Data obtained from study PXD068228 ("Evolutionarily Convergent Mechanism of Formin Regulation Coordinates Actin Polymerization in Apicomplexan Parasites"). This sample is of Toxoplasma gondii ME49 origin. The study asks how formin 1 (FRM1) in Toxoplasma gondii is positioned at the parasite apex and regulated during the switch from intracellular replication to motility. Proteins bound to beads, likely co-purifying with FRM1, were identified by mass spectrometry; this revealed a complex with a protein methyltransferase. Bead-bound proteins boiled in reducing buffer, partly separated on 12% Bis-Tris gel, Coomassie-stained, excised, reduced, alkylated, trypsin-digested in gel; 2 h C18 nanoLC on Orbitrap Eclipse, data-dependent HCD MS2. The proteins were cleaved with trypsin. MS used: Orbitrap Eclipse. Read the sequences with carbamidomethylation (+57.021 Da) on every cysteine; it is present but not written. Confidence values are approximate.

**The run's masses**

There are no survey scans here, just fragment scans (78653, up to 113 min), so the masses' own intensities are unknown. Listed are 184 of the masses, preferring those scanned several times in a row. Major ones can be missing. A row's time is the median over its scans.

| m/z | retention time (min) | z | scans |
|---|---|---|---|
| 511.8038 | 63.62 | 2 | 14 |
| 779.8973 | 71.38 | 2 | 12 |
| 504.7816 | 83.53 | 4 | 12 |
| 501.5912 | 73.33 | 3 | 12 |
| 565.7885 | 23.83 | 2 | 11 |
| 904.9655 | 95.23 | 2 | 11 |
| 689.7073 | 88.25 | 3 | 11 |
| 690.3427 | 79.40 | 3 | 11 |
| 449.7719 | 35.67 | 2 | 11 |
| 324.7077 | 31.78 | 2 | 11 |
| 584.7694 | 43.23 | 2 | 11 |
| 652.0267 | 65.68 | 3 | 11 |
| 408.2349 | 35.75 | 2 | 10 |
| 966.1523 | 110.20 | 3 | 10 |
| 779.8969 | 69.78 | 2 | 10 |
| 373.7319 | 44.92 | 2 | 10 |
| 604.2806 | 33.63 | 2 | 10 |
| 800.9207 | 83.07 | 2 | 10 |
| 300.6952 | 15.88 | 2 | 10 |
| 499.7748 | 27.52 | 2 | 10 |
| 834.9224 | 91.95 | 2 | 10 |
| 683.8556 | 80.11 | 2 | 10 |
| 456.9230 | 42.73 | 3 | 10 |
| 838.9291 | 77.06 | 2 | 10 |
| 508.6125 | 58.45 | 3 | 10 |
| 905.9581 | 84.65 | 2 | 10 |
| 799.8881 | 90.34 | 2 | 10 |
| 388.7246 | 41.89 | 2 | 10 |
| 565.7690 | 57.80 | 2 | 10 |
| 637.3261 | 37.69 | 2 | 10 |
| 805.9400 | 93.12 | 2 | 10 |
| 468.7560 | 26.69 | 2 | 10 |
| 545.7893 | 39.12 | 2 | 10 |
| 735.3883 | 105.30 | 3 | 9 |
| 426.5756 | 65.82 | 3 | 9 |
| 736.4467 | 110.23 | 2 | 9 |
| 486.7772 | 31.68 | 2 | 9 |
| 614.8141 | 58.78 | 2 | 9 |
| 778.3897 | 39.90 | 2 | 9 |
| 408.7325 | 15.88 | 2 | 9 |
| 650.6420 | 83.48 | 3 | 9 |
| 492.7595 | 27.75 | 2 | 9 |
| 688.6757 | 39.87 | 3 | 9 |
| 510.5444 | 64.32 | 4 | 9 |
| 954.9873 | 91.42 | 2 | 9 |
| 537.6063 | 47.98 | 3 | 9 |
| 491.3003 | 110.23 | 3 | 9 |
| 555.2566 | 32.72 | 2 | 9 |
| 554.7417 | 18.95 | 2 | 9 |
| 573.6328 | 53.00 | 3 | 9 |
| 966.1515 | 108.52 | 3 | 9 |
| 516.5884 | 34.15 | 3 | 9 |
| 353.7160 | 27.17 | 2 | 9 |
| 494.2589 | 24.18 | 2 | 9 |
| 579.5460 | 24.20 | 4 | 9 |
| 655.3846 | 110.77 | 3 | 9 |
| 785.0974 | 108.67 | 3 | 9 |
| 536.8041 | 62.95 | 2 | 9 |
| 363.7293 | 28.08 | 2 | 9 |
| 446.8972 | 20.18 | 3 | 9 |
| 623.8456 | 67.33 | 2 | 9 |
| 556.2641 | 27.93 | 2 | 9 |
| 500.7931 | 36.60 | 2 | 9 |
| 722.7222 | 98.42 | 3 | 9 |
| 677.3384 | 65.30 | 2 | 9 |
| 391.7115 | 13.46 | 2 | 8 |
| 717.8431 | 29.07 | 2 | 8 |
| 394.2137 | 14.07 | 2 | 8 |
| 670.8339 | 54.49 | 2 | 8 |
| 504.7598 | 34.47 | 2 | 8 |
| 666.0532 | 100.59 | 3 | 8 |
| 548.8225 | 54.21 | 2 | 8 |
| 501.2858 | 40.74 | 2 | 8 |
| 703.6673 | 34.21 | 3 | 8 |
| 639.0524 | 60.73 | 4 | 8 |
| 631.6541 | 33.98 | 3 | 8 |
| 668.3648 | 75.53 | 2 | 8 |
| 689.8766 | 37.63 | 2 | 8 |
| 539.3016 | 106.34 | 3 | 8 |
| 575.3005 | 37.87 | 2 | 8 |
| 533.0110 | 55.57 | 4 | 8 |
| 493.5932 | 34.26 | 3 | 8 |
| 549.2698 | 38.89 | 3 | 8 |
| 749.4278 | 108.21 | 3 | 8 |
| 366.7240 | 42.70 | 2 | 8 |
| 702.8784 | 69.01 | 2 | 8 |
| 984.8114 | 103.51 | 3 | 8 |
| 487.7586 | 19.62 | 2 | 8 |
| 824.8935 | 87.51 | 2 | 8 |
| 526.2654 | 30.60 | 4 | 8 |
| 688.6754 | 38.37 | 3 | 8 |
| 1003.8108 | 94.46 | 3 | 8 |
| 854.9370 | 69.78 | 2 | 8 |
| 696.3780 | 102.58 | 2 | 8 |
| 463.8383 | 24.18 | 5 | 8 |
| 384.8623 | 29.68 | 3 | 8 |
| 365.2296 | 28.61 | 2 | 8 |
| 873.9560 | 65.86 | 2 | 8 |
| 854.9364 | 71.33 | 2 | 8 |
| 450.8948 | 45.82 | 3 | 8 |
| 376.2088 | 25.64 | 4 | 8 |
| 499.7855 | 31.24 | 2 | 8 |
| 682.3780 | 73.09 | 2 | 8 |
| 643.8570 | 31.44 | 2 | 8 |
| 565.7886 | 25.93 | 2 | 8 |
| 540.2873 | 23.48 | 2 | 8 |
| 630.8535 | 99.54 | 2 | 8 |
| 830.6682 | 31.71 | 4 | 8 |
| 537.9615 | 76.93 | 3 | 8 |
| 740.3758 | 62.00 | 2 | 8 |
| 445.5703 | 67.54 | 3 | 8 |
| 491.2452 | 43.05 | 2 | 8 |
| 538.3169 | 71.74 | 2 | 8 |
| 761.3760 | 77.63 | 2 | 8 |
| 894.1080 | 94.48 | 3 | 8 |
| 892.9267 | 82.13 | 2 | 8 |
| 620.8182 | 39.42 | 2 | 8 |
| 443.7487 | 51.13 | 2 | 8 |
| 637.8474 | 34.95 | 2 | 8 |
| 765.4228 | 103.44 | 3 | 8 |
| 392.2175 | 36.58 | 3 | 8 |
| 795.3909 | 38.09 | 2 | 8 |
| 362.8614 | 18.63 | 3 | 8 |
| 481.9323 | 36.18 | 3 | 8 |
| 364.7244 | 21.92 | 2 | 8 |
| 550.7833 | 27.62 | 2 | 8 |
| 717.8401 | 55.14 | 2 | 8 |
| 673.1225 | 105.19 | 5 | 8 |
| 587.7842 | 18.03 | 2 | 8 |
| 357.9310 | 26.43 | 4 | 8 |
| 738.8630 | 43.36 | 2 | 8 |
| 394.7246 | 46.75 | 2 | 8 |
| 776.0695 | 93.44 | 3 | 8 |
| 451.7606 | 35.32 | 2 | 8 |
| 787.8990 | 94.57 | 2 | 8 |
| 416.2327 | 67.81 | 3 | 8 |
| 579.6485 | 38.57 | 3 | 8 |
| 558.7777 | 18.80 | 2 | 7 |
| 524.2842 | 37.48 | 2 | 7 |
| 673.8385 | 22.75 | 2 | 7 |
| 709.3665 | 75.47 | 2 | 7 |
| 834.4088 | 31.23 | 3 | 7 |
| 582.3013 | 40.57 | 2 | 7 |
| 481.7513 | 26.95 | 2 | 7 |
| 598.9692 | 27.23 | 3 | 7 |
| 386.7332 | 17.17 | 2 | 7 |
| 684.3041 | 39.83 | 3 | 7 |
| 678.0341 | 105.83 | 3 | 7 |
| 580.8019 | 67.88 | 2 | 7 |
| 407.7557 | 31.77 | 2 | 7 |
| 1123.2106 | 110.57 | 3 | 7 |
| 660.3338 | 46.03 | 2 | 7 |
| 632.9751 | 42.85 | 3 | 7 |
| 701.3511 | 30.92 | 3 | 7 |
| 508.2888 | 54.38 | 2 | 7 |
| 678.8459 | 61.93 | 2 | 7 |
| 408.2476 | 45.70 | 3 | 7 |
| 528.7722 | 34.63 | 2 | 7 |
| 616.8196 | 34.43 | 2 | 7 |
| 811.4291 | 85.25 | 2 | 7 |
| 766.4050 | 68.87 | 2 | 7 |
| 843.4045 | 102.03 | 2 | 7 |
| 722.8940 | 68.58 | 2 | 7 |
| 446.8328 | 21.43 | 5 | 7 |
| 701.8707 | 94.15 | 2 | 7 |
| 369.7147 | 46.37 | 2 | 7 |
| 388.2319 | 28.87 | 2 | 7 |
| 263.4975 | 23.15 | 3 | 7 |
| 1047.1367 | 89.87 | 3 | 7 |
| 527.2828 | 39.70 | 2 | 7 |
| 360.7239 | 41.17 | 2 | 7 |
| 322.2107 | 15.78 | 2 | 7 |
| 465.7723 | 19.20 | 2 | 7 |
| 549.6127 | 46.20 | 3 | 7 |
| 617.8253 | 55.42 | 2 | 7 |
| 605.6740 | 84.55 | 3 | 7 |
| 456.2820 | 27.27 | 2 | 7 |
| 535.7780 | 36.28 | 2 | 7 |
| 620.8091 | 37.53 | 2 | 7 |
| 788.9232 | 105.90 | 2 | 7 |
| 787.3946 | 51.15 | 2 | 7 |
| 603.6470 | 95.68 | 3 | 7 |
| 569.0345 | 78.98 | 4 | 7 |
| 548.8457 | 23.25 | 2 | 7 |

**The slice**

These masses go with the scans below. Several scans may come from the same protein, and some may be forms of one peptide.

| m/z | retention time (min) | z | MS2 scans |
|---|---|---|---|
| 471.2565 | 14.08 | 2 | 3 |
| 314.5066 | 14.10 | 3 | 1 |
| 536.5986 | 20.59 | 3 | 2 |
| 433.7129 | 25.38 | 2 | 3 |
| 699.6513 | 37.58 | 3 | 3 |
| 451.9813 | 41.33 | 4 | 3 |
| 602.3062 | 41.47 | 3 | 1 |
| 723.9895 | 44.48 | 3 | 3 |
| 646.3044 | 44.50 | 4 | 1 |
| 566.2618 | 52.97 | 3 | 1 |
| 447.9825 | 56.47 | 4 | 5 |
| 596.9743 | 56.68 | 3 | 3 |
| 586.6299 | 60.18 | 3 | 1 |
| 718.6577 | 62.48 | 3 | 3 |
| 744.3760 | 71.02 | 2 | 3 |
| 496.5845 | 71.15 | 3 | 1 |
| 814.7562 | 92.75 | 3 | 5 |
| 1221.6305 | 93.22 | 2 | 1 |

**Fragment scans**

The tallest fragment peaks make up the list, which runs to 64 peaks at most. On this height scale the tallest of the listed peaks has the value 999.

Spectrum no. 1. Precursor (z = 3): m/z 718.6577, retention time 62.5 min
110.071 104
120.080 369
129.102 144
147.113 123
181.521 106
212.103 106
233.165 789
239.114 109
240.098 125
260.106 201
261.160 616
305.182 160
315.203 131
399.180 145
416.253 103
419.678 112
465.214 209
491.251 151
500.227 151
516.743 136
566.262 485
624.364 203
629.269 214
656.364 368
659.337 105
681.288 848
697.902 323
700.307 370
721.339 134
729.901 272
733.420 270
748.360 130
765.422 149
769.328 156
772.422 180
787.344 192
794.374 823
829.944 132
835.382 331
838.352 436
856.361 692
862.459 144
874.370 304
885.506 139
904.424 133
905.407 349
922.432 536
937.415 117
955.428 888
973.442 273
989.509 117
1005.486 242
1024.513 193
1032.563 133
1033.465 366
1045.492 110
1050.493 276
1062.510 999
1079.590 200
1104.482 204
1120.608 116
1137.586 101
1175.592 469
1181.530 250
Likeliest peptide: NFHTEASSVMQQIDTCSAK - 99%
Protein: Microtubule-binding protein (TGME49_249990, A0A125YQ73)
Explained peaks:
110.071 → imm(H)
120.080 → imm(F)
129.102 → y1-H2O
147.113 → y1
239.114 → int HT
260.106 → int MQ
305.182 → y3
399.180 → b3
465.214 → y4
500.227 → b4
516.743 → y9-H2O++
566.262 → y5
629.269 → b5
681.288 → y6
700.307 → b6
769.328 → b7-H2O
787.344 → b7
794.374 → y7
856.361 → b8-H2O
874.370 → b8
904.424 → y8-H2O
905.407 → y8-NH3
922.432 → y8
955.428 → b9-H2O
973.442 → b9
1033.465 → y9-NH3
1050.493 → y9
1104.482 → b10
1181.530 → y10

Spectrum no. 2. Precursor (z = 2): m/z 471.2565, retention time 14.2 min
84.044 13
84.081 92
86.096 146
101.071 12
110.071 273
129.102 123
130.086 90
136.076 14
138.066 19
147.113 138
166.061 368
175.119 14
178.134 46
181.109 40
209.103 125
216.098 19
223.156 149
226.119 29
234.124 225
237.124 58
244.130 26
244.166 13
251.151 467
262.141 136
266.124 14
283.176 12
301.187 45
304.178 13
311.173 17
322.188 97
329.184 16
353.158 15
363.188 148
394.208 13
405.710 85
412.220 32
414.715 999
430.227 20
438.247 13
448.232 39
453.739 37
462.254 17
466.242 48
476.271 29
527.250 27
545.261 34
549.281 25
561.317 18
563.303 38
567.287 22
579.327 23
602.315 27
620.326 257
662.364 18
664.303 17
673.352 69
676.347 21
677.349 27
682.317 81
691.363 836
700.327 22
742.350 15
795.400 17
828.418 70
Likeliest peptide: IHAGSLTDK - 99%
Protein: Microtubule-binding protein (TGME49_249990, A0A125YQ73)
Explained peaks:
84.081 → imm(K-NH3)
86.096 → imm(L/I)
110.071 → imm(H)
129.102 → y1-H2O
130.086 → y1-NH3
147.113 → y1
181.109 → int HA-CO
209.103 → int HA
216.098 → int AGS
223.156 → a2
244.130 → y2-H2O
251.151 → b2
262.141 → y2
266.124 → int HAG
304.178 → b3-H2O
322.188 → b3
329.184 → int AGSL
353.158 → int HAGS
363.188 → y3
405.710 → y8-H2O++
414.715 → y8++
438.247 → a5
448.232 → b5-H2O
462.254 → parent-H2O++
466.242 → b5
476.271 → y4
561.317 → b6-H2O
563.303 → y5
579.327 → b6
602.315 → y6-H2O
620.326 → y6
662.364 → b7-H2O
673.352 → y7-H2O
691.363 → y7
795.400 → b8
828.418 → y8

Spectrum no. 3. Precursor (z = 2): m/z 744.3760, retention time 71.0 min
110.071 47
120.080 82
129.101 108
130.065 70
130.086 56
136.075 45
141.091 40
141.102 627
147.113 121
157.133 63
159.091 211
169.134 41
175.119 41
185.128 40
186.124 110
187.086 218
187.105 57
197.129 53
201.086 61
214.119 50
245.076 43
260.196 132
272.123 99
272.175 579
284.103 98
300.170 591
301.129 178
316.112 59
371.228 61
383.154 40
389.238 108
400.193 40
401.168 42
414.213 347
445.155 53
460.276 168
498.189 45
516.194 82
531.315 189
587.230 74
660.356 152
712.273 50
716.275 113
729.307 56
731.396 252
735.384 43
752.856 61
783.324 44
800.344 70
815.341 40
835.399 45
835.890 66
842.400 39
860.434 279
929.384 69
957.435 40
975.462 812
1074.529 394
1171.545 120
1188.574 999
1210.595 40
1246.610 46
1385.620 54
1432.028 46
Likeliest peptide: LWNVDEAEAAEIK - 99%
Protein: Microtubule-binding protein (TGME49_249990, A0A125YQ73)
Explained peaks:
129.101 → y1-H2O
130.086 → y1-NH3
147.113 → y1
159.091 → imm(W)
186.124 → int NV-CO
201.086 → int EA
214.119 → int NV
245.076 → int DE
260.196 → y2
272.123 → int AEA
272.175 → a2
300.170 → b2
301.129 → int WN
316.112 → int DEA
371.228 → y3-H2O
389.238 → y3
401.168 → int EAEA
414.213 → b3
445.155 → int DEAE
460.276 → y4
531.315 → y5
660.356 → y6
731.396 → y7
860.434 → y8
957.435 → b8
975.462 → y9
1074.529 → y10
1171.545 → y11-NH3
1188.574 → y11

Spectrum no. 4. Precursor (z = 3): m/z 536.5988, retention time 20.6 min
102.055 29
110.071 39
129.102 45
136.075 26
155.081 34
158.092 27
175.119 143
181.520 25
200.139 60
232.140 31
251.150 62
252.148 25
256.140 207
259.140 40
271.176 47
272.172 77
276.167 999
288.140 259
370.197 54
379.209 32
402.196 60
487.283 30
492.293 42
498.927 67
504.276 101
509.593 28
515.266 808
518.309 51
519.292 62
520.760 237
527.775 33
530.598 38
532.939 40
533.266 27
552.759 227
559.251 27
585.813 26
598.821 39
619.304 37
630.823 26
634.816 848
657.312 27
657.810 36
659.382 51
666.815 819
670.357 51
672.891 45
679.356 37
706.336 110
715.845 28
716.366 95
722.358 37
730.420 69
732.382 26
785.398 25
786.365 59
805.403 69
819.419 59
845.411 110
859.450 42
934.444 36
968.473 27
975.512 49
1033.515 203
Likeliest peptide: RRM[Oxidation]DVEVSDIDTR - 99%
Protein: Microtubule-binding protein (TGME49_249990, A0A125YQ73)
Explained peaks:
102.055 → imm(E)
158.092 → y1-NH3
175.119 → y1
259.140 → y2-NH3
276.167 → y2
288.140 → b4++
402.196 → b6++
504.276 → y4
515.266 → parent-CH4SO+++
530.598 → parent-H2O+++
552.759 → b9++
619.304 → y5
657.312 → b5-NH3
657.810 → b11-H2O++
666.815 → b11++
706.336 → y6
805.403 → y7
934.444 → y8
1033.515 → y9
Likely interfering peptide: LHQLEQEAEQVRK (3+, m/z 536.62): b2 251.150, b3 379.209, b4 492.293, y5 659.382, y6 730.420

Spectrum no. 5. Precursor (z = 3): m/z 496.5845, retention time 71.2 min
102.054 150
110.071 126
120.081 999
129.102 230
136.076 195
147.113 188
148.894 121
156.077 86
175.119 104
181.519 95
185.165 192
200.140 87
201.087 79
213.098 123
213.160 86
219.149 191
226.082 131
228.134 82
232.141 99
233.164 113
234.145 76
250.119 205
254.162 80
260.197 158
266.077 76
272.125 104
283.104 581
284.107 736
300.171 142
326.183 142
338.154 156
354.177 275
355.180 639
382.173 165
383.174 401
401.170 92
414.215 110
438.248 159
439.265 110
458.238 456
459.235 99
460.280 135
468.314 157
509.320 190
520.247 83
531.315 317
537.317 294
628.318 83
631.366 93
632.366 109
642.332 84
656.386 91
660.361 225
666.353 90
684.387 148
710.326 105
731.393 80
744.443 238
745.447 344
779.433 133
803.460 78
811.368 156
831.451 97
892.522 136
The same neutral mass as scan 3, in a different charge state and at about the same time. Recurring here: that scan's b2, b3, y1, y2, y4, y5, y6 and y7.
Likeliest peptide: LWNVDEAEAAEIK - 90%
Protein: Microtubule-binding protein (TGME49_249990, A0A125YQ73)
Explained peaks:
102.054 → imm(E)
129.102 → y1-H2O
147.113 → y1
260.197 → y2
300.171 → b2
414.215 → b3
460.280 → y4
531.315 → y5
628.318 → b5
660.361 → y6
731.393 → y7
811.368 → b7-NH3
Likely interfering peptide: RPPSVFFINITHDPEGR (4+, m/z 496.26): y1 175.119, y2 232.141, b2 254.162, b4 438.248, y4 458.238, b5 537.317, b6 684.387, y6 710.326, b7 831.451

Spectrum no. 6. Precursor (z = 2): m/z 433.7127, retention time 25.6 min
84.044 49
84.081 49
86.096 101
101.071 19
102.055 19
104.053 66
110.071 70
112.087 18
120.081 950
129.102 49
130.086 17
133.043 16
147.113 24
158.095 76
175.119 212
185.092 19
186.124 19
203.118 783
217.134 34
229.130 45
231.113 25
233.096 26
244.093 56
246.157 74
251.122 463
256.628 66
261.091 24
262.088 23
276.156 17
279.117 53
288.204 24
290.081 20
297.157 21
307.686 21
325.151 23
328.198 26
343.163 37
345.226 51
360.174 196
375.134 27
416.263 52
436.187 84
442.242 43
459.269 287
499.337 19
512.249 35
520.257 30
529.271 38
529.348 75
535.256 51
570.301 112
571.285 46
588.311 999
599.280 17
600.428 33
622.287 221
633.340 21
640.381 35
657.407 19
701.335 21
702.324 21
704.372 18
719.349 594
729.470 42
Likeliest peptide: FMENVAR - 99%
Protein: Microtubule-binding protein (TGME49_249990, A0A125YQ73)
Explained peaks:
84.044 → imm(E-H2O)
102.055 → imm(E)
104.053 → imm(M)
112.087 → imm(R-NH3)
120.081 → imm(F)
158.095 → y1-NH3
175.119 → y1
229.130 → y2-NH3
233.096 → int ME-CO
244.093 → int EN
246.157 → y2
251.122 → a2
261.091 → int ME
279.117 → b2
325.151 → int ENV-H2O
328.198 → y3-NH3
343.163 → int ENV
345.226 → y3
375.134 → int MEN
442.242 → y4-NH3
459.269 → y4
570.301 → y5-H2O
571.285 → y5-NH3
588.311 → y5
701.335 → y6-H2O
702.324 → y6-NH3
719.349 → y6
Likely interfering peptide: KREDLQLQIR (3+, m/z 433.59): y2 288.204, y3 416.263, b4 529.271, y4 529.348, y5 657.407

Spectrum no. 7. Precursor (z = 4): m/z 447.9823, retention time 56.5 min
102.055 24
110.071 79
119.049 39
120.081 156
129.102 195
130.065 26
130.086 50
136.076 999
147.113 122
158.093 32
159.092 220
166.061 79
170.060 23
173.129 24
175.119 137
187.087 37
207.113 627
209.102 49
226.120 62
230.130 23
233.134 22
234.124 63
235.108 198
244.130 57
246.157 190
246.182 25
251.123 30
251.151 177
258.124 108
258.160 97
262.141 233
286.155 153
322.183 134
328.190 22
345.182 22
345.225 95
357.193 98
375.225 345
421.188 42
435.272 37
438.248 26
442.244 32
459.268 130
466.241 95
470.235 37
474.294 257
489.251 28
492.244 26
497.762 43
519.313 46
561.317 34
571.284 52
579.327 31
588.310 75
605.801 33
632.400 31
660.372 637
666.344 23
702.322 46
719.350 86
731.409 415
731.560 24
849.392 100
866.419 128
Compared with scan 2, the neutral mass is about 847.40 Da heavier. Shared peaks include that scan's b2, b5 and b6.
Likeliest peptide: IHAGSLTDKFMENVAR - 99%
Protein: Microtubule-binding protein (TGME49_249990, A0A125YQ73)
Explained peaks:
102.055 → imm(E)
110.071 → imm(H)
120.081 → imm(F)
158.093 → y1-NH3
175.119 → y1
246.157 → y2
251.151 → b2
345.225 → y3
438.248 → a5
442.244 → y4-NH3
459.268 → y4
466.241 → b5
489.251 → y8-NH3++
492.244 → int TDKF
497.762 → y8++
561.317 → b6-H2O
571.284 → y5-NH3
579.327 → b6
588.310 → y5
605.801 → y10++
702.322 → y6-NH3
719.350 → y6
849.392 → y7-NH3
866.419 → y7

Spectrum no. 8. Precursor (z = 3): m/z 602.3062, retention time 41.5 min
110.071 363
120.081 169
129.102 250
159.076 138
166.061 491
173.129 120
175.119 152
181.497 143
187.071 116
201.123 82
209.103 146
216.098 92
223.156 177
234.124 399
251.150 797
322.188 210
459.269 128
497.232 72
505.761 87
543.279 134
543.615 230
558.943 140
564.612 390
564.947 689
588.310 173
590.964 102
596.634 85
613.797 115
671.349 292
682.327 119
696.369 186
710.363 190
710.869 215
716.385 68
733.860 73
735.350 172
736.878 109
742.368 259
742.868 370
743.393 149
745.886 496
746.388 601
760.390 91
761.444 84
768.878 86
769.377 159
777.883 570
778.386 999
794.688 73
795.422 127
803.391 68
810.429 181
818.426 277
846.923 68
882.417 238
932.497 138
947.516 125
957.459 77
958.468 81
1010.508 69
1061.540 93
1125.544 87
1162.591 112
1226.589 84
Against scan 7, the neutral mass is about 16.00 Da heavier. The peaks in common include scan 7's b2, y1, y4 and y5. Moved by the same mass, divided by the ion's charge: scan 7's y6 to 735.350, y7 to 882.417, y8++ to 505.761, y10++ to 613.797.
Likeliest peptide: IHAGSLTDKFM[Oxidation]ENVAR - 99%
Protein: Microtubule-binding protein (TGME49_249990, A0A125YQ73)
Explained peaks:
110.071 → imm(H)
120.081 → imm(F)
175.119 → y1
216.098 → int AGS
223.156 → a2
251.150 → b2
322.188 → b3
459.269 → y4
505.761 → y8++
564.612 → y15+++
564.947 → y15+++ iso1
588.310 → y5
596.634 → parent-NH3+++
613.797 → y10++
671.349 → y6-CH4SO
710.363 → y13-CH4SO++
710.869 → y13-CH4SO++ iso1
733.860 → y13-NH3++
735.350 → y6
742.368 → y13++
742.868 → y13++ iso1
745.886 → y14-CH4SO++
746.388 → y14-CH4SO++ iso1
768.878 → y14-H2O++
769.377 → y14-NH3++
777.883 → y14++
778.386 → y14++ iso1
882.417 → y7
1010.508 → y8
1061.540 → y9-CH4SO
1125.544 → y9
1162.591 → y10-CH4SO
1226.589 → y10

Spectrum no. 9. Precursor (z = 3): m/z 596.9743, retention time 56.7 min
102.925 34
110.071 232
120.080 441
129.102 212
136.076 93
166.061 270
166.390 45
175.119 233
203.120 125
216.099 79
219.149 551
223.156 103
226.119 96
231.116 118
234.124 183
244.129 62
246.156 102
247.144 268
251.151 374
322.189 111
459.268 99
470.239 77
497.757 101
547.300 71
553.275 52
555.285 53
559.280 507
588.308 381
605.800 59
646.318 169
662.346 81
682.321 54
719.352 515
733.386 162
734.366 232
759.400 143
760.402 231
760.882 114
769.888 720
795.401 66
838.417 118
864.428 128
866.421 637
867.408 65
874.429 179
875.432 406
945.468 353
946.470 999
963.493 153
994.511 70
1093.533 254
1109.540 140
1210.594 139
Same neutral mass as scan 7, at another charge and at about the same time. Recurring here: scan 7's y1, y2, y4, y5, y6, y7, y8++ and y10++.
Likeliest peptide: IHAGSLTDKFMENVAR - 99%
Protein: Microtubule-binding protein (TGME49_249990, A0A125YQ73)
Explained peaks:
110.071 → imm(H)
120.080 → imm(F)
175.119 → y1
216.099 → int AGS
223.156 → a2
244.129 → int DK
246.156 → y2
251.151 → b2
322.189 → b3
459.268 → y4
497.757 → y8++
559.280 → y15+++
588.308 → y5
605.800 → y10++
662.346 → y11++
719.352 → y6
734.366 → y13++
760.882 → y14-H2O++
769.888 → y14++
795.401 → b8
838.417 → y15++
866.421 → y7
994.511 → y8
1109.540 → y9
1210.594 → y10

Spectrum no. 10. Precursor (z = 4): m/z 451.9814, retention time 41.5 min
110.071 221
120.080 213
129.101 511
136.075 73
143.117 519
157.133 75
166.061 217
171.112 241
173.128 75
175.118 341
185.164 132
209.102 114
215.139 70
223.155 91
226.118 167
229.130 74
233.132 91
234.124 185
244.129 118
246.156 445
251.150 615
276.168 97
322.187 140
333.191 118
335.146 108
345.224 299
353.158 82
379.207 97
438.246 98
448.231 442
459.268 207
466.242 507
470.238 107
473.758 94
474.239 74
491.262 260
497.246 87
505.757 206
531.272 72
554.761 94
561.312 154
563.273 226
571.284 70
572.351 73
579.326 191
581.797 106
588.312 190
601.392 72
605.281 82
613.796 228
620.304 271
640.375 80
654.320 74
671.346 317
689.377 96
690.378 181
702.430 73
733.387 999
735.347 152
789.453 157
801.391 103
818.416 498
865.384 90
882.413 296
Same neutral mass as scan 8, at another charge and at about the same time. Shared peaks include scan 8's b3, y1, y4, y5, y6, y7, y8++ and y10++.
Likeliest peptide: IHAGSLTDKFM[Oxidation]ENVAR - 99%
Protein: Microtubule-binding protein (TGME49_249990, A0A125YQ73)
Explained peaks:
110.071 → imm(H)
120.080 → imm(F)
143.117 → int VA-CO
171.112 → int VA
175.118 → y1
209.102 → int HA
215.139 → int LT
223.155 → a2
229.130 → y2-NH3
244.129 → int DK
246.156 → y2
251.150 → b2
276.168 → int KF
322.187 → b3
345.224 → y3
353.158 → int HAGS
379.207 → b4
438.246 → a5
448.231 → b5-H2O
459.268 → y4
466.242 → b5
473.758 → y8-CH4SO++
497.246 → y8-NH3++
505.757 → y8++
531.272 → y9-CH4SO++
554.761 → y9-NH3++
561.312 → b6-H2O
563.273 → y9++
571.284 → y5-NH3
579.326 → b6
581.797 → y10-CH4SO++
588.312 → y5
605.281 → y10-NH3++
613.796 → y10++
671.346 → y6-CH4SO
735.347 → y6
818.416 → y7-CH4SO
865.384 → y7-NH3
882.413 → y7

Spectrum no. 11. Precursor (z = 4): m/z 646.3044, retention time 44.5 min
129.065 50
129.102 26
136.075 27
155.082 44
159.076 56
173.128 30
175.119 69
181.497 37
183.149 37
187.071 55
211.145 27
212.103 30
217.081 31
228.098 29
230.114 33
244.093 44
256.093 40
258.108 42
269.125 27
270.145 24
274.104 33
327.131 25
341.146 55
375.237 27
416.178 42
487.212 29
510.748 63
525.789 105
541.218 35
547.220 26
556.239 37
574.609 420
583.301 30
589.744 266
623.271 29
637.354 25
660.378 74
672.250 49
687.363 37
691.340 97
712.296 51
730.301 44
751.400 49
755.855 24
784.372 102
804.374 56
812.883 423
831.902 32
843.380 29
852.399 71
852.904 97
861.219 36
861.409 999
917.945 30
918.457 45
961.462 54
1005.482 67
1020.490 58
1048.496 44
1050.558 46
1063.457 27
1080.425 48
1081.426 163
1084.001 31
Likeliest peptide: AGESAASSSLPGGESEDFKDRESLR - 99%
Protein: Microtubule-binding protein (TGME49_249990, A0A125YQ73)
Explained peaks:
129.065 → b2
155.082 → int PG
159.076 → int SA
175.119 → y1
183.149 → int LP-CO
187.071 → int GE
211.145 → int LP
212.103 → int PGG
217.081 → int ES
230.114 → a3
244.093 → int GGE
256.093 → int GES-H2O
258.108 → b3
274.104 → int GES
327.131 → b4-H2O
341.146 → int PGGE
375.237 → y3
416.178 → b5
487.212 → b6
525.789 → y8++
556.239 → b7-H2O
574.609 → y15+++
583.301 → y9++
660.378 → y5
691.340 → y11++
730.301 → b9-H2O
755.855 → y12++
784.372 → y13++
804.374 → y14-NH3++
812.883 → y14++
843.380 → b10-H2O
852.399 → y15-H2O++
852.904 → y15-NH3++
861.409 → b10
917.945 → y16++
961.462 → y17++
1048.496 → y19++
1050.558 → y8
1084.001 → y20++

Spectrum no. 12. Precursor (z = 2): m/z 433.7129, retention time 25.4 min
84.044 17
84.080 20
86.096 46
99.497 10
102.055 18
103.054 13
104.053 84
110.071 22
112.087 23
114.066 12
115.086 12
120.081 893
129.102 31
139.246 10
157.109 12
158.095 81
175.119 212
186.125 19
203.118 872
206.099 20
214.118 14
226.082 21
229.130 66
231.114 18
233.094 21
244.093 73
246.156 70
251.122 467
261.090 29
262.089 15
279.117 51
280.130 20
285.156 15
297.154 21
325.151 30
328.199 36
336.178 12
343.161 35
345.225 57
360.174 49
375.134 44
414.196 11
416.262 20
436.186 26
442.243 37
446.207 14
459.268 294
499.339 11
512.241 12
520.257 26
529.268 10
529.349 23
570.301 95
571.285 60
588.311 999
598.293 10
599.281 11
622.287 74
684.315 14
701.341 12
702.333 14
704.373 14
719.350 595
The same precursor as scan 6 and at about the same time. The peaks in common include scan 6's b2, y1, y2, y3, y4, y5 and y6.
Likeliest peptide: FMENVAR - 99%
Protein: Microtubule-binding protein (TGME49_249990, A0A125YQ73)
Explained peaks:
84.044 → imm(E-H2O)
102.055 → imm(E)
104.053 → imm(M)
112.087 → imm(R-NH3)
120.081 → imm(F)
157.109 → y1-H2O
158.095 → y1-NH3
175.119 → y1
186.125 → int NV-CO
214.118 → int NV
226.082 → int EN-H2O
229.130 → y2-NH3
233.094 → int ME-CO
244.093 → int EN
246.156 → y2
251.122 → a2
261.090 → int ME
279.117 → b2
285.156 → int NVA
325.151 → int ENV-H2O
328.199 → y3-NH3
343.161 → int ENV
345.225 → y3
375.134 → int MEN
414.196 → int ENVA
442.243 → y4-NH3
459.268 → y4
570.301 → y5-H2O
571.285 → y5-NH3
588.311 → y5
701.341 → y6-H2O
719.350 → y6

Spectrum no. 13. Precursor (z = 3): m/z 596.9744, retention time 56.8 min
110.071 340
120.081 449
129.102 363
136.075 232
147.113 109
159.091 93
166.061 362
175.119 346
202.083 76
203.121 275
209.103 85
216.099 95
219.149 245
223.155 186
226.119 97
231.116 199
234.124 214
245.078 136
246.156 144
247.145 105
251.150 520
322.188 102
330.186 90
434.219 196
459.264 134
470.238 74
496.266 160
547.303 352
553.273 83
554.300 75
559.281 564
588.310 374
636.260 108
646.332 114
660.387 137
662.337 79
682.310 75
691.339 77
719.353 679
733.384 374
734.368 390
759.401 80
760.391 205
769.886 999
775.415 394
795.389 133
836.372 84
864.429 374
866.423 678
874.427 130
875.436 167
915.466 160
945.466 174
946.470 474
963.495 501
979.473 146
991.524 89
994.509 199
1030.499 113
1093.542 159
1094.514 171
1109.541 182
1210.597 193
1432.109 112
The same precursor as scan 9 and at about the same time. Recurring here: scan 9's y7, y8, y9, y10, y11++, y13++, y14++ and y15+++.
Likeliest peptide: IHAGSLTDKFMENVAR - 99%
Protein: Microtubule-binding protein (TGME49_249990, A0A125YQ73)
Explained peaks:
110.071 → imm(H)
120.081 → imm(F)
175.119 → y1
209.103 → int HA
216.099 → int AGS
223.155 → a2
246.156 → y2
251.150 → b2
322.188 → b3
459.264 → y4
559.281 → y15+++
588.310 → y5
662.337 → y11++
719.353 → y6
734.368 → y13++
769.886 → y14++
795.389 → b8
866.423 → y7
994.509 → y8
1109.541 → y9
1210.597 → y10

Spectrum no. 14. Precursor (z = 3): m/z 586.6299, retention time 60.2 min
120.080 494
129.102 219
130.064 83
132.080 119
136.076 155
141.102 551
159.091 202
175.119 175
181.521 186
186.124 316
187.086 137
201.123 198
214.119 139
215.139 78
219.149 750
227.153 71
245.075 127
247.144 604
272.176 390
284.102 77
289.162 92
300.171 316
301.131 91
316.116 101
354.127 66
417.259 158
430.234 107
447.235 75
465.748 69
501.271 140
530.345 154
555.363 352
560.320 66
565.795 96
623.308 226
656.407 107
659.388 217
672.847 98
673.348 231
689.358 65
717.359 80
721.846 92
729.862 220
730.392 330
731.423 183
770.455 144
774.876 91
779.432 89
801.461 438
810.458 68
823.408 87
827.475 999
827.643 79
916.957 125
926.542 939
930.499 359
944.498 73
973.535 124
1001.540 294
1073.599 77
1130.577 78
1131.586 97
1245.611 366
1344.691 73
Compared with scan 3, the neutral mass is about 270.13 Da heavier. Recurring here: scan 3's b2. Shifted by that mass: that scan's y5 to 801.461 (y7 here), y6 to 930.499 (y8 here), y7 to 1001.540 (y9 here), y8 to 1130.577 (y10 here), y9 to 1245.611 (y11 here).
Likeliest peptide: LWNVDEAEAAEIKNR - 99%
Protein: Microtubule-binding protein (TGME49_249990, A0A125YQ73)
Explained peaks:
159.091 → imm(W)
175.119 → y1
272.176 → a2
289.162 → y2
300.171 → b2
316.116 → int DEA
417.259 → y3
465.748 → y8++
501.271 → y9++
530.345 → y4
565.795 → y10++
623.308 → y11++
659.388 → y5
672.847 → y12++
729.862 → y13++
801.461 → y7
930.499 → y8
1001.540 → y9
1130.577 → y10
1131.586 → y10 iso1
1245.611 → y11
1344.691 → y12
Likely interfering peptide: VFVGNTPLAVR (2+, m/z 586.84): b2 247.144, y5 555.363, y6 656.407, y7 770.455, y8 827.475, y9 926.542

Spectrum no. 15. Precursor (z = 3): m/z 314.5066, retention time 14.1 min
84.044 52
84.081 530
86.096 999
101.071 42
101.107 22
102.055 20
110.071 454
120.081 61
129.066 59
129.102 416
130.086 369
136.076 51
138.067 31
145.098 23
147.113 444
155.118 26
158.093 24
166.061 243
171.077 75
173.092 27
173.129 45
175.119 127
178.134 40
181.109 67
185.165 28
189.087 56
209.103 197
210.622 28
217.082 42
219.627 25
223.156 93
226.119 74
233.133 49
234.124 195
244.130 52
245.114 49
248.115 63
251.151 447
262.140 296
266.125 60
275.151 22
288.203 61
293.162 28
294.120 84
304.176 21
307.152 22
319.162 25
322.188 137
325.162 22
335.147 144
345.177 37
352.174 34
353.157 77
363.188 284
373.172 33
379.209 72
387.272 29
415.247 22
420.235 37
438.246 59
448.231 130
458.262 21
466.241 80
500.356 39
Same neutral mass as scan 2, in a different charge state and at about the same time. Recurring here: scan 2's b2, b3, b5, y1, y2 and y3.
Likeliest peptide: IHAGSLTDK - 99%
Protein: Microtubule-binding protein (TGME49_249990, A0A125YQ73)
Explained peaks:
84.081 → imm(K-NH3)
86.096 → imm(L/I)
101.071 → int AG-CO
101.107 → imm(K)
110.071 → imm(H)
129.066 → int AG
129.102 → y1-H2O
130.086 → y1-NH3
147.113 → y1
173.092 → y3-H2O++
181.109 → int HA-CO
189.087 → int TD-CO
209.103 → int HA
217.082 → int TD
223.156 → a2
244.130 → y2-H2O
245.114 → y2-NH3
251.151 → b2
262.140 → y2
266.125 → int HAG
304.176 → b3-H2O
322.188 → b3
345.177 → y3-H2O
353.157 → int HAGS
363.188 → y3
379.209 → b4
438.246 → a5
448.231 → b5-H2O
458.262 → y4-H2O
466.241 → b5

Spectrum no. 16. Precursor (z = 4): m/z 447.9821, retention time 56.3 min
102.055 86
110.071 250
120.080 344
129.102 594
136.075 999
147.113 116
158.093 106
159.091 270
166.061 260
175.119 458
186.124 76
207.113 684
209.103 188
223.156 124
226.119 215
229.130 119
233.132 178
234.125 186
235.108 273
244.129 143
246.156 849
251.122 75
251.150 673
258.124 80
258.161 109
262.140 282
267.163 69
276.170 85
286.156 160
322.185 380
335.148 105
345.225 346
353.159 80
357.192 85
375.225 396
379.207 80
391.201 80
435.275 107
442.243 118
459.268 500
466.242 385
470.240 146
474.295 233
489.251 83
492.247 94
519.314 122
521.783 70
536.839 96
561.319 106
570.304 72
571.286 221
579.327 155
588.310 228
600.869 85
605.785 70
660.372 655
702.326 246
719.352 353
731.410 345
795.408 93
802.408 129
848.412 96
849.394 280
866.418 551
The same precursor as scan 7 and at about the same time. Recurring here: scan 7's b6, y1, y2, y3, y4, y5, y6 and y7.
Likeliest peptide: IHAGSLTDKFMENVAR - 99%
Protein: Microtubule-binding protein (TGME49_249990, A0A125YQ73)
Explained peaks:
102.055 → imm(E)
110.071 → imm(H)
120.080 → imm(F)
158.093 → y1-NH3
175.119 → y1
209.103 → int HA
223.156 → a2
229.130 → y2-NH3
244.129 → int DK
246.156 → y2
251.150 → b2
276.170 → int KF
322.185 → b3
345.225 → y3
353.159 → int HAGS
379.207 → b4
391.201 → int DKF
442.243 → y4-NH3
459.268 → y4
466.242 → b5
489.251 → y8-NH3++
492.247 → int TDKF
561.319 → b6-H2O
570.304 → y5-H2O
571.286 → y5-NH3
579.327 → b6
588.310 → y5
702.326 → y6-NH3
719.352 → y6
795.408 → b8
848.412 → y7-H2O
849.394 → y7-NH3
866.418 → y7

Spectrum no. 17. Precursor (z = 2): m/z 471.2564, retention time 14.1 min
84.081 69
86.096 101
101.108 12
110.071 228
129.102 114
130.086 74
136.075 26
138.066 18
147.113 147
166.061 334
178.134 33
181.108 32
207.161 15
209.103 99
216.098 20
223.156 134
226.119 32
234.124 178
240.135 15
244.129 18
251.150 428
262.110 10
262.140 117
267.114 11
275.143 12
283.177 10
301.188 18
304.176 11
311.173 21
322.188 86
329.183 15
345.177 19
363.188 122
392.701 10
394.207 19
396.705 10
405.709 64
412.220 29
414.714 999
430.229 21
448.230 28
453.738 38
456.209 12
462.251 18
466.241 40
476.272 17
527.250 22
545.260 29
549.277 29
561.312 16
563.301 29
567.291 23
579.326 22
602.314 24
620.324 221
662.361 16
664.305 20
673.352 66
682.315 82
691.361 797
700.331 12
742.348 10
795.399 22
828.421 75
Same precursor as scan 2 and at about the same time. Shared peaks include that scan's y2, y3, y4, y5, y6, y7, y8 and y8++.
Likeliest peptide: IHAGSLTDK - 99%
Protein: Microtubule-binding protein (TGME49_249990, A0A125YQ73)
Explained peaks:
84.081 → imm(K-NH3)
86.096 → imm(L/I)
101.108 → imm(K)
110.071 → imm(H)
129.102 → y1-H2O
130.086 → y1-NH3
147.113 → y1
181.108 → int HA-CO
209.103 → int HA
216.098 → int AGS
223.156 → a2
244.129 → y2-H2O
251.150 → b2
262.140 → y2
304.176 → b3-H2O
322.188 → b3
329.183 → int AGSL
345.177 → y3-H2O
363.188 → y3
405.709 → y8-H2O++
414.714 → y8++
448.230 → b5-H2O
462.251 → parent-H2O++
466.241 → b5
476.272 → y4
561.312 → b6-H2O
563.301 → y5
579.326 → b6
602.314 → y6-H2O
620.324 → y6
662.361 → b7-H2O
673.352 → y7-H2O
691.361 → y7
795.399 → b8
828.421 → y8

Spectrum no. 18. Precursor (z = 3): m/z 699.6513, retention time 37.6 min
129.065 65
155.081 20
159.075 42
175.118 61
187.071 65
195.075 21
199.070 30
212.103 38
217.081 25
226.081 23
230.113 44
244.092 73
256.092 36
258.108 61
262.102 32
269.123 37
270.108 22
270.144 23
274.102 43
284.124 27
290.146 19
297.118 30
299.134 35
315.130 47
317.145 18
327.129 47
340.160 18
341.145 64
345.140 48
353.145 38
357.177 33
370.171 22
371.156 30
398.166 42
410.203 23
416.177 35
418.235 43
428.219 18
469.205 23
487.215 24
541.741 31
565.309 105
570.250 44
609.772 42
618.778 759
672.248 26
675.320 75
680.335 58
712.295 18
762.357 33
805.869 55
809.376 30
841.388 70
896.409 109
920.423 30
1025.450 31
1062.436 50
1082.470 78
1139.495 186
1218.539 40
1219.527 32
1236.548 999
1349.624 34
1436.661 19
Relative to scan 11, the neutral mass is about 485.26 Da lighter. Recurring here: that scan's b2, b3, b5, b6 and y1. Moved by the same mass, divided by the ion's charge: that scan's y8 to 565.309 (y4 here), y13++ to 541.741 (y9++ here), y14++ to 570.250 (y10++ here), y16++ to 675.320 (y12++ here), y19++ to 805.869 (y15++ here).
Likeliest peptide: AGESAASSSLPGGESEDFKDR - 99%
Protein: Microtubule-binding protein (TGME49_249990, A0A125YQ73)
Explained peaks:
129.065 → b2
155.081 → int PG
159.075 → int SA
175.118 → y1
187.071 → int GE
199.070 → int ES-H2O
212.103 → int PGG
217.081 → int ES
226.081 → int GGE-H2O
230.113 → a3
244.092 → int GGE
256.092 → int GES-H2O
258.108 → b3
262.102 → int SSS
274.102 → int GES
290.146 → y2
317.145 → a4
327.129 → b4-H2O
341.145 → int PGGE
345.140 → b4
398.166 → b5-H2O
416.177 → b5
418.235 → y3
469.205 → b6-H2O
487.215 → b6
541.741 → y9++
565.309 → y4
570.250 → y10++
609.772 → y11-H2O++
618.778 → y11++
675.320 → y12++
680.335 → y5
762.357 → y14++
805.869 → y15++
809.376 → y6
841.388 → y16++
896.409 → y7
920.423 → y18++
1025.450 → y8
1082.470 → y9
1139.495 → y10
1218.539 → y11-H2O
1219.527 → y11-NH3
1236.548 → y11
1349.624 → y12
1436.661 → y13

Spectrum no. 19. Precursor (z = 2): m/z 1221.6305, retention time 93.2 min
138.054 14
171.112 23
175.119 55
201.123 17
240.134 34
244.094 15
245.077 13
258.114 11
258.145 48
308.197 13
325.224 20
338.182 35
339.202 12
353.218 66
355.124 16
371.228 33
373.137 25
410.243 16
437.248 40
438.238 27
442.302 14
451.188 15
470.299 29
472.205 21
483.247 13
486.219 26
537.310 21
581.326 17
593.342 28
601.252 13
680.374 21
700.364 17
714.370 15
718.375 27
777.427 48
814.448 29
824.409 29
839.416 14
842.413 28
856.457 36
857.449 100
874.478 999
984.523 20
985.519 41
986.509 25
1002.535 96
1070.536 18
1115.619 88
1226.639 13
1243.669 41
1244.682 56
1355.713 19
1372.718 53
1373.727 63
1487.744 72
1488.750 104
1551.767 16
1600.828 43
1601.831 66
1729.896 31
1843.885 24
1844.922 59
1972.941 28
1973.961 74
Likeliest peptide: GLSLVEDQLDEQLQPPSGVVYR - 99%
Protein: Microtubule-binding protein (TGME49_249990, A0A125YQ73)
Explained peaks:
171.112 → b2
175.119 → y1
201.123 → int LS
240.134 → b3-H2O
244.094 → int DQ
245.077 → int ED
258.145 → b3
338.182 → y2
339.202 → int LQP
353.218 → b4-H2O
355.124 → int EDQ-H2O
371.228 → b4
373.137 → int EDQ
437.248 → y3
442.302 → a5
470.299 → b5
472.205 → int VEDQ
486.219 → int EDQL
581.326 → b6-H2O
593.342 → y5
680.374 → y6
714.370 → b7
777.427 → y7
824.409 → b8-H2O
842.413 → b8
856.457 → y8-H2O
857.449 → y8-NH3
874.478 → y8
984.523 → y9-H2O
985.519 → y9-NH3
1002.535 → y9
1070.536 → b10
1115.619 → y10
1226.639 → y11-NH3
1243.669 → y11
1244.682 → y11 iso1
1372.718 → y12
1373.727 → y12 iso1
1487.744 → y13
1488.750 → y13 iso1
1551.767 → b14-NH3
1600.828 → y14
1601.831 → y14 iso1
1972.941 → y17

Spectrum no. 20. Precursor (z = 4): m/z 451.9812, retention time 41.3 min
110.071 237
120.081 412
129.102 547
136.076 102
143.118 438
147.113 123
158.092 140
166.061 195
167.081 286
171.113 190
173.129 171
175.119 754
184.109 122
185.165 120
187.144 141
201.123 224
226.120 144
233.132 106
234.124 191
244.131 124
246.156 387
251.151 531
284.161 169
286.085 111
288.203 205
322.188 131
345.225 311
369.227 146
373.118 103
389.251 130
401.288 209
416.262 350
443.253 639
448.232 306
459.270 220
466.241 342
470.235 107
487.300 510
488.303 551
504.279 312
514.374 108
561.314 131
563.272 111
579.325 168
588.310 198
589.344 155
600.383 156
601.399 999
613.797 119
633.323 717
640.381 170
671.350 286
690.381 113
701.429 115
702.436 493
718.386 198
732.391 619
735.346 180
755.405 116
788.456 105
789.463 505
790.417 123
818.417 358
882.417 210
The same precursor as scan 10 and at about the same time. Recurring here: that scan's y2, y3, y4, y5, y6, y7, y9++ and y10++.
Likeliest peptide: IHAGSLTDKFM[Oxidation]ENVAR - 99%
Protein: Microtubule-binding protein (TGME49_249990, A0A125YQ73)
Explained peaks:
110.071 → imm(H)
120.081 → imm(F)
158.092 → y1-NH3
175.119 → y1
246.156 → y2
251.151 → b2
322.188 → b3
345.225 → y3
448.232 → b5-H2O
459.270 → y4
466.241 → b5
561.314 → b6-H2O
563.272 → y9++
579.325 → b6
588.310 → y5
613.797 → y10++
671.350 → y6-CH4SO
735.346 → y6
818.417 → y7-CH4SO
882.417 → y7

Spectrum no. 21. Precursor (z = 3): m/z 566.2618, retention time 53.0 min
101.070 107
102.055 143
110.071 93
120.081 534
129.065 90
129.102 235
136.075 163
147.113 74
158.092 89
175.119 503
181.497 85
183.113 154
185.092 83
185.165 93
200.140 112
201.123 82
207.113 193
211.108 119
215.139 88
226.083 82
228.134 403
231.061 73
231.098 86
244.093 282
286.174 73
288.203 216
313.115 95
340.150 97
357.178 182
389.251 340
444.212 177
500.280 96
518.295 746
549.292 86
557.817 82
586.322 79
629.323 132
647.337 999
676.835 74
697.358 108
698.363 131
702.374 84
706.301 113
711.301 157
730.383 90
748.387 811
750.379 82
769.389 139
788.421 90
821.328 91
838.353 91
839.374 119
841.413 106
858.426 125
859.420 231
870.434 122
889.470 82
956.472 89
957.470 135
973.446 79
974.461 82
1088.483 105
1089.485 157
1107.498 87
Likeliest peptide: LNESFDDQTEETLR - 99%
Protein: Microtubule-binding protein (TGME49_249990, A0A125YQ73)
Explained peaks:
101.070 → imm(Q)
102.055 → imm(E)
120.081 → imm(F)
158.092 → y1-NH3
175.119 → y1
200.140 → a2
211.108 → b2-NH3
215.139 → int TL
226.083 → int NE-H2O
228.134 → b2
231.061 → int DD
231.098 → int TE
244.093 → int NE
288.203 → y2
340.150 → b3-NH3
357.178 → b3
389.251 → y3
444.212 → b4
500.280 → y4-H2O
518.295 → y4
629.323 → y5-H2O
647.337 → y5
706.301 → b6
730.383 → y6-H2O
748.387 → y6
821.328 → b7
858.426 → y7-H2O
859.420 → y7-NH3
1088.483 → y9-H2O

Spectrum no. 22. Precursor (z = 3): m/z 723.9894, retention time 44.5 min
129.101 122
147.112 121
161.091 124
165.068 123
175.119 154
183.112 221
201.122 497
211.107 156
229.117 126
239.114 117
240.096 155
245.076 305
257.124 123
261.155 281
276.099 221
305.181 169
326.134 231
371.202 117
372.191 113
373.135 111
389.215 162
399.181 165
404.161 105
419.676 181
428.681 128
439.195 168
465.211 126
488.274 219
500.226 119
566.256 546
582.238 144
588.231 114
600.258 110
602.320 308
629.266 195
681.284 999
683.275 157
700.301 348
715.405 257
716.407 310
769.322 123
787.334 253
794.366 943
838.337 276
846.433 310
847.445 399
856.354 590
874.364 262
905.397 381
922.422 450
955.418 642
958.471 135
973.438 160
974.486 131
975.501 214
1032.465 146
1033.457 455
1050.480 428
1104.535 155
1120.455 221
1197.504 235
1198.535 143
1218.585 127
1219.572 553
Compared with scan 1, the neutral mass is about 16.00 Da heavier. The peaks in common include scan 1's y1, y3, y4, y5, y6, y7, y8 and y9. Shifted by that mass: that scan's b10 to 1120.455, y10 to 1197.504.
Likeliest peptide: NFHTEASSVM[Oxidation]QQIDTCSAK - 99%
Protein: Microtubule-binding protein (TGME49_249990, A0A125YQ73)
Explained peaks:
129.101 → y1-H2O
147.112 → y1
201.122 → y2-NH3
229.117 → int ID
239.114 → int HT
257.124 → int QQ
276.099 → int M[Oxidation]Q
305.181 → y3
399.181 → b3
428.681 → b8-H2O++
465.211 → y4
500.226 → b4
566.256 → y5
629.266 → b5
681.284 → y6
683.275 → b6-NH3
700.301 → b6
769.322 → b7-H2O
787.334 → b7
794.366 → y7
856.354 → b8-H2O
874.364 → b8
905.397 → y8-NH3
922.422 → y8
955.418 → b9-H2O
973.438 → b9
1032.465 → y9-H2O
1033.457 → y9-NH3
1050.480 → y9
1120.455 → b10
1197.504 → y10

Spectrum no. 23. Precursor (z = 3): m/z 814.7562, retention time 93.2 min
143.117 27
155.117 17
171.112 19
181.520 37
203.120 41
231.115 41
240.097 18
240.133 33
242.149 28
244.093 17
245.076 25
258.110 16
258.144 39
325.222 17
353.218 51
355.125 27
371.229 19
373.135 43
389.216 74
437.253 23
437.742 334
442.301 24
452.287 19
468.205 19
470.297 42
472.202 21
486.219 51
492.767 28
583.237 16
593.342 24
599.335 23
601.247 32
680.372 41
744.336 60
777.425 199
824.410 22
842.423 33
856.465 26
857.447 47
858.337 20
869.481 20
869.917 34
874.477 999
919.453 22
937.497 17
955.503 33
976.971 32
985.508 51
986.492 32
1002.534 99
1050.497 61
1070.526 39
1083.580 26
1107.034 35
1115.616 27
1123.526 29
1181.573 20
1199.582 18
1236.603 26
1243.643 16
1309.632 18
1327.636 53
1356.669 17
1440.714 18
Same neutral mass as scan 19, in a different charge state and at about the same time. Recurring here: scan 19's b10, y3, y5, y6, y7, y8, y9 and y10.
Likeliest peptide: GLSLVEDQLDEQLQPPSGVVYR - 99%
Protein: Microtubule-binding protein (TGME49_249990, A0A125YQ73)
Explained peaks:
143.117 → a2
171.112 → b2
240.097 → int EQ-H2O
240.133 → b3-H2O
242.149 → int QL
244.093 → int DQ
245.076 → int ED
258.110 → int EQ
258.144 → b3
353.218 → b4-H2O
355.125 → int EDQ-H2O
371.229 → b4
373.135 → int EDQ
389.216 → y7++
437.253 → y3
437.742 → y8++
442.301 → a5
452.287 → b5-H2O
470.297 → b5
472.202 → int VEDQ
486.219 → int EDQL
492.767 → y9-H2O++
593.342 → y5
599.335 → b6
680.372 → y6
777.425 → y7
824.410 → b8-H2O
842.423 → b8
856.465 → y8-H2O
857.447 → y8-NH3
874.477 → y8
937.497 → b9-H2O
955.503 → b9
985.508 → y9-NH3
1002.534 → y9
1070.526 → b10
1115.616 → y10
1181.573 → b11-H2O
1199.582 → b11
1309.632 → b12-H2O
1327.636 → b12
1440.714 → b13

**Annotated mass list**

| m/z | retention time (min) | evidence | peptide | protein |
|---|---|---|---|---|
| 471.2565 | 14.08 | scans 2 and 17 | IHAGSLTDK | Microtubule-binding protein (A0A125YQ73) |
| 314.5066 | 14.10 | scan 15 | IHAGSLTDK | Microtubule-binding protein (A0A125YQ73) |
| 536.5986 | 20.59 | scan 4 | RRM[Oxidation]DVEVSDIDTR | Microtubule-binding protein (A0A125YQ73) |
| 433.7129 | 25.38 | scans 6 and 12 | FMENVAR | Microtubule-binding protein (A0A125YQ73) |
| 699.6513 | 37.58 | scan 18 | AGESAASSSLPGGESEDFKDR | Microtubule-binding protein (A0A125YQ73) |
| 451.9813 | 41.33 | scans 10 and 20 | IHAGSLTDKFM[Oxidation]ENVAR | Microtubule-binding protein (A0A125YQ73) |
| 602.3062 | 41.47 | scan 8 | IHAGSLTDKFM[Oxidation]ENVAR | Microtubule-binding protein (A0A125YQ73) |
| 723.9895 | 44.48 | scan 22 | NFHTEASSVM[Oxidation]QQIDTCSAK | Microtubule-binding protein (A0A125YQ73) |
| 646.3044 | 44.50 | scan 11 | AGESAASSSLPGGESEDFKDRESLR | Microtubule-binding protein (A0A125YQ73) |
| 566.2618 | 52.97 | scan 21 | LNESFDDQTEETLR | Microtubule-binding protein (A0A125YQ73) |
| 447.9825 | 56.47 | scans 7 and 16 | IHAGSLTDKFMENVAR | Microtubule-binding protein (A0A125YQ73) |
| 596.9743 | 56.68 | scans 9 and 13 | IHAGSLTDKFMENVAR | Microtubule-binding protein (A0A125YQ73) |
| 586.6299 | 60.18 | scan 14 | LWNVDEAEAAEIKNR | Microtubule-binding protein (A0A125YQ73) |
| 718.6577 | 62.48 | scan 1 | NFHTEASSVMQQIDTCSAK | Microtubule-binding protein (A0A125YQ73) |
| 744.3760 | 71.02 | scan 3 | LWNVDEAEAAEIK | Microtubule-binding protein (A0A125YQ73) |
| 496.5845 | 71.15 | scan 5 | LWNVDEAEAAEIK | Microtubule-binding protein (A0A125YQ73) |
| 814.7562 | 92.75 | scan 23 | GLSLVEDQLDEQLQPPSGVVYR | Microtubule-binding protein (A0A125YQ73) |
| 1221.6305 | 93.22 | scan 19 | GLSLVEDQLDEQLQPPSGVVYR | Microtubule-binding protein (A0A125YQ73) |

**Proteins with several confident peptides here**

- Scans 1, 2, 3, 4, 5, 6, 7, 8, 9, 10, 11, 12, 13, 14, 15, 16, 17, 18, 19, 20, 21, 22 and 23: 11 peptides of Microtubule-binding protein (TGME49_249990, A0A125YQ73). These scans cover residues 105-144, 150-165, 187-200, 212-233, 252-270 and 283-295 of its 838 residues.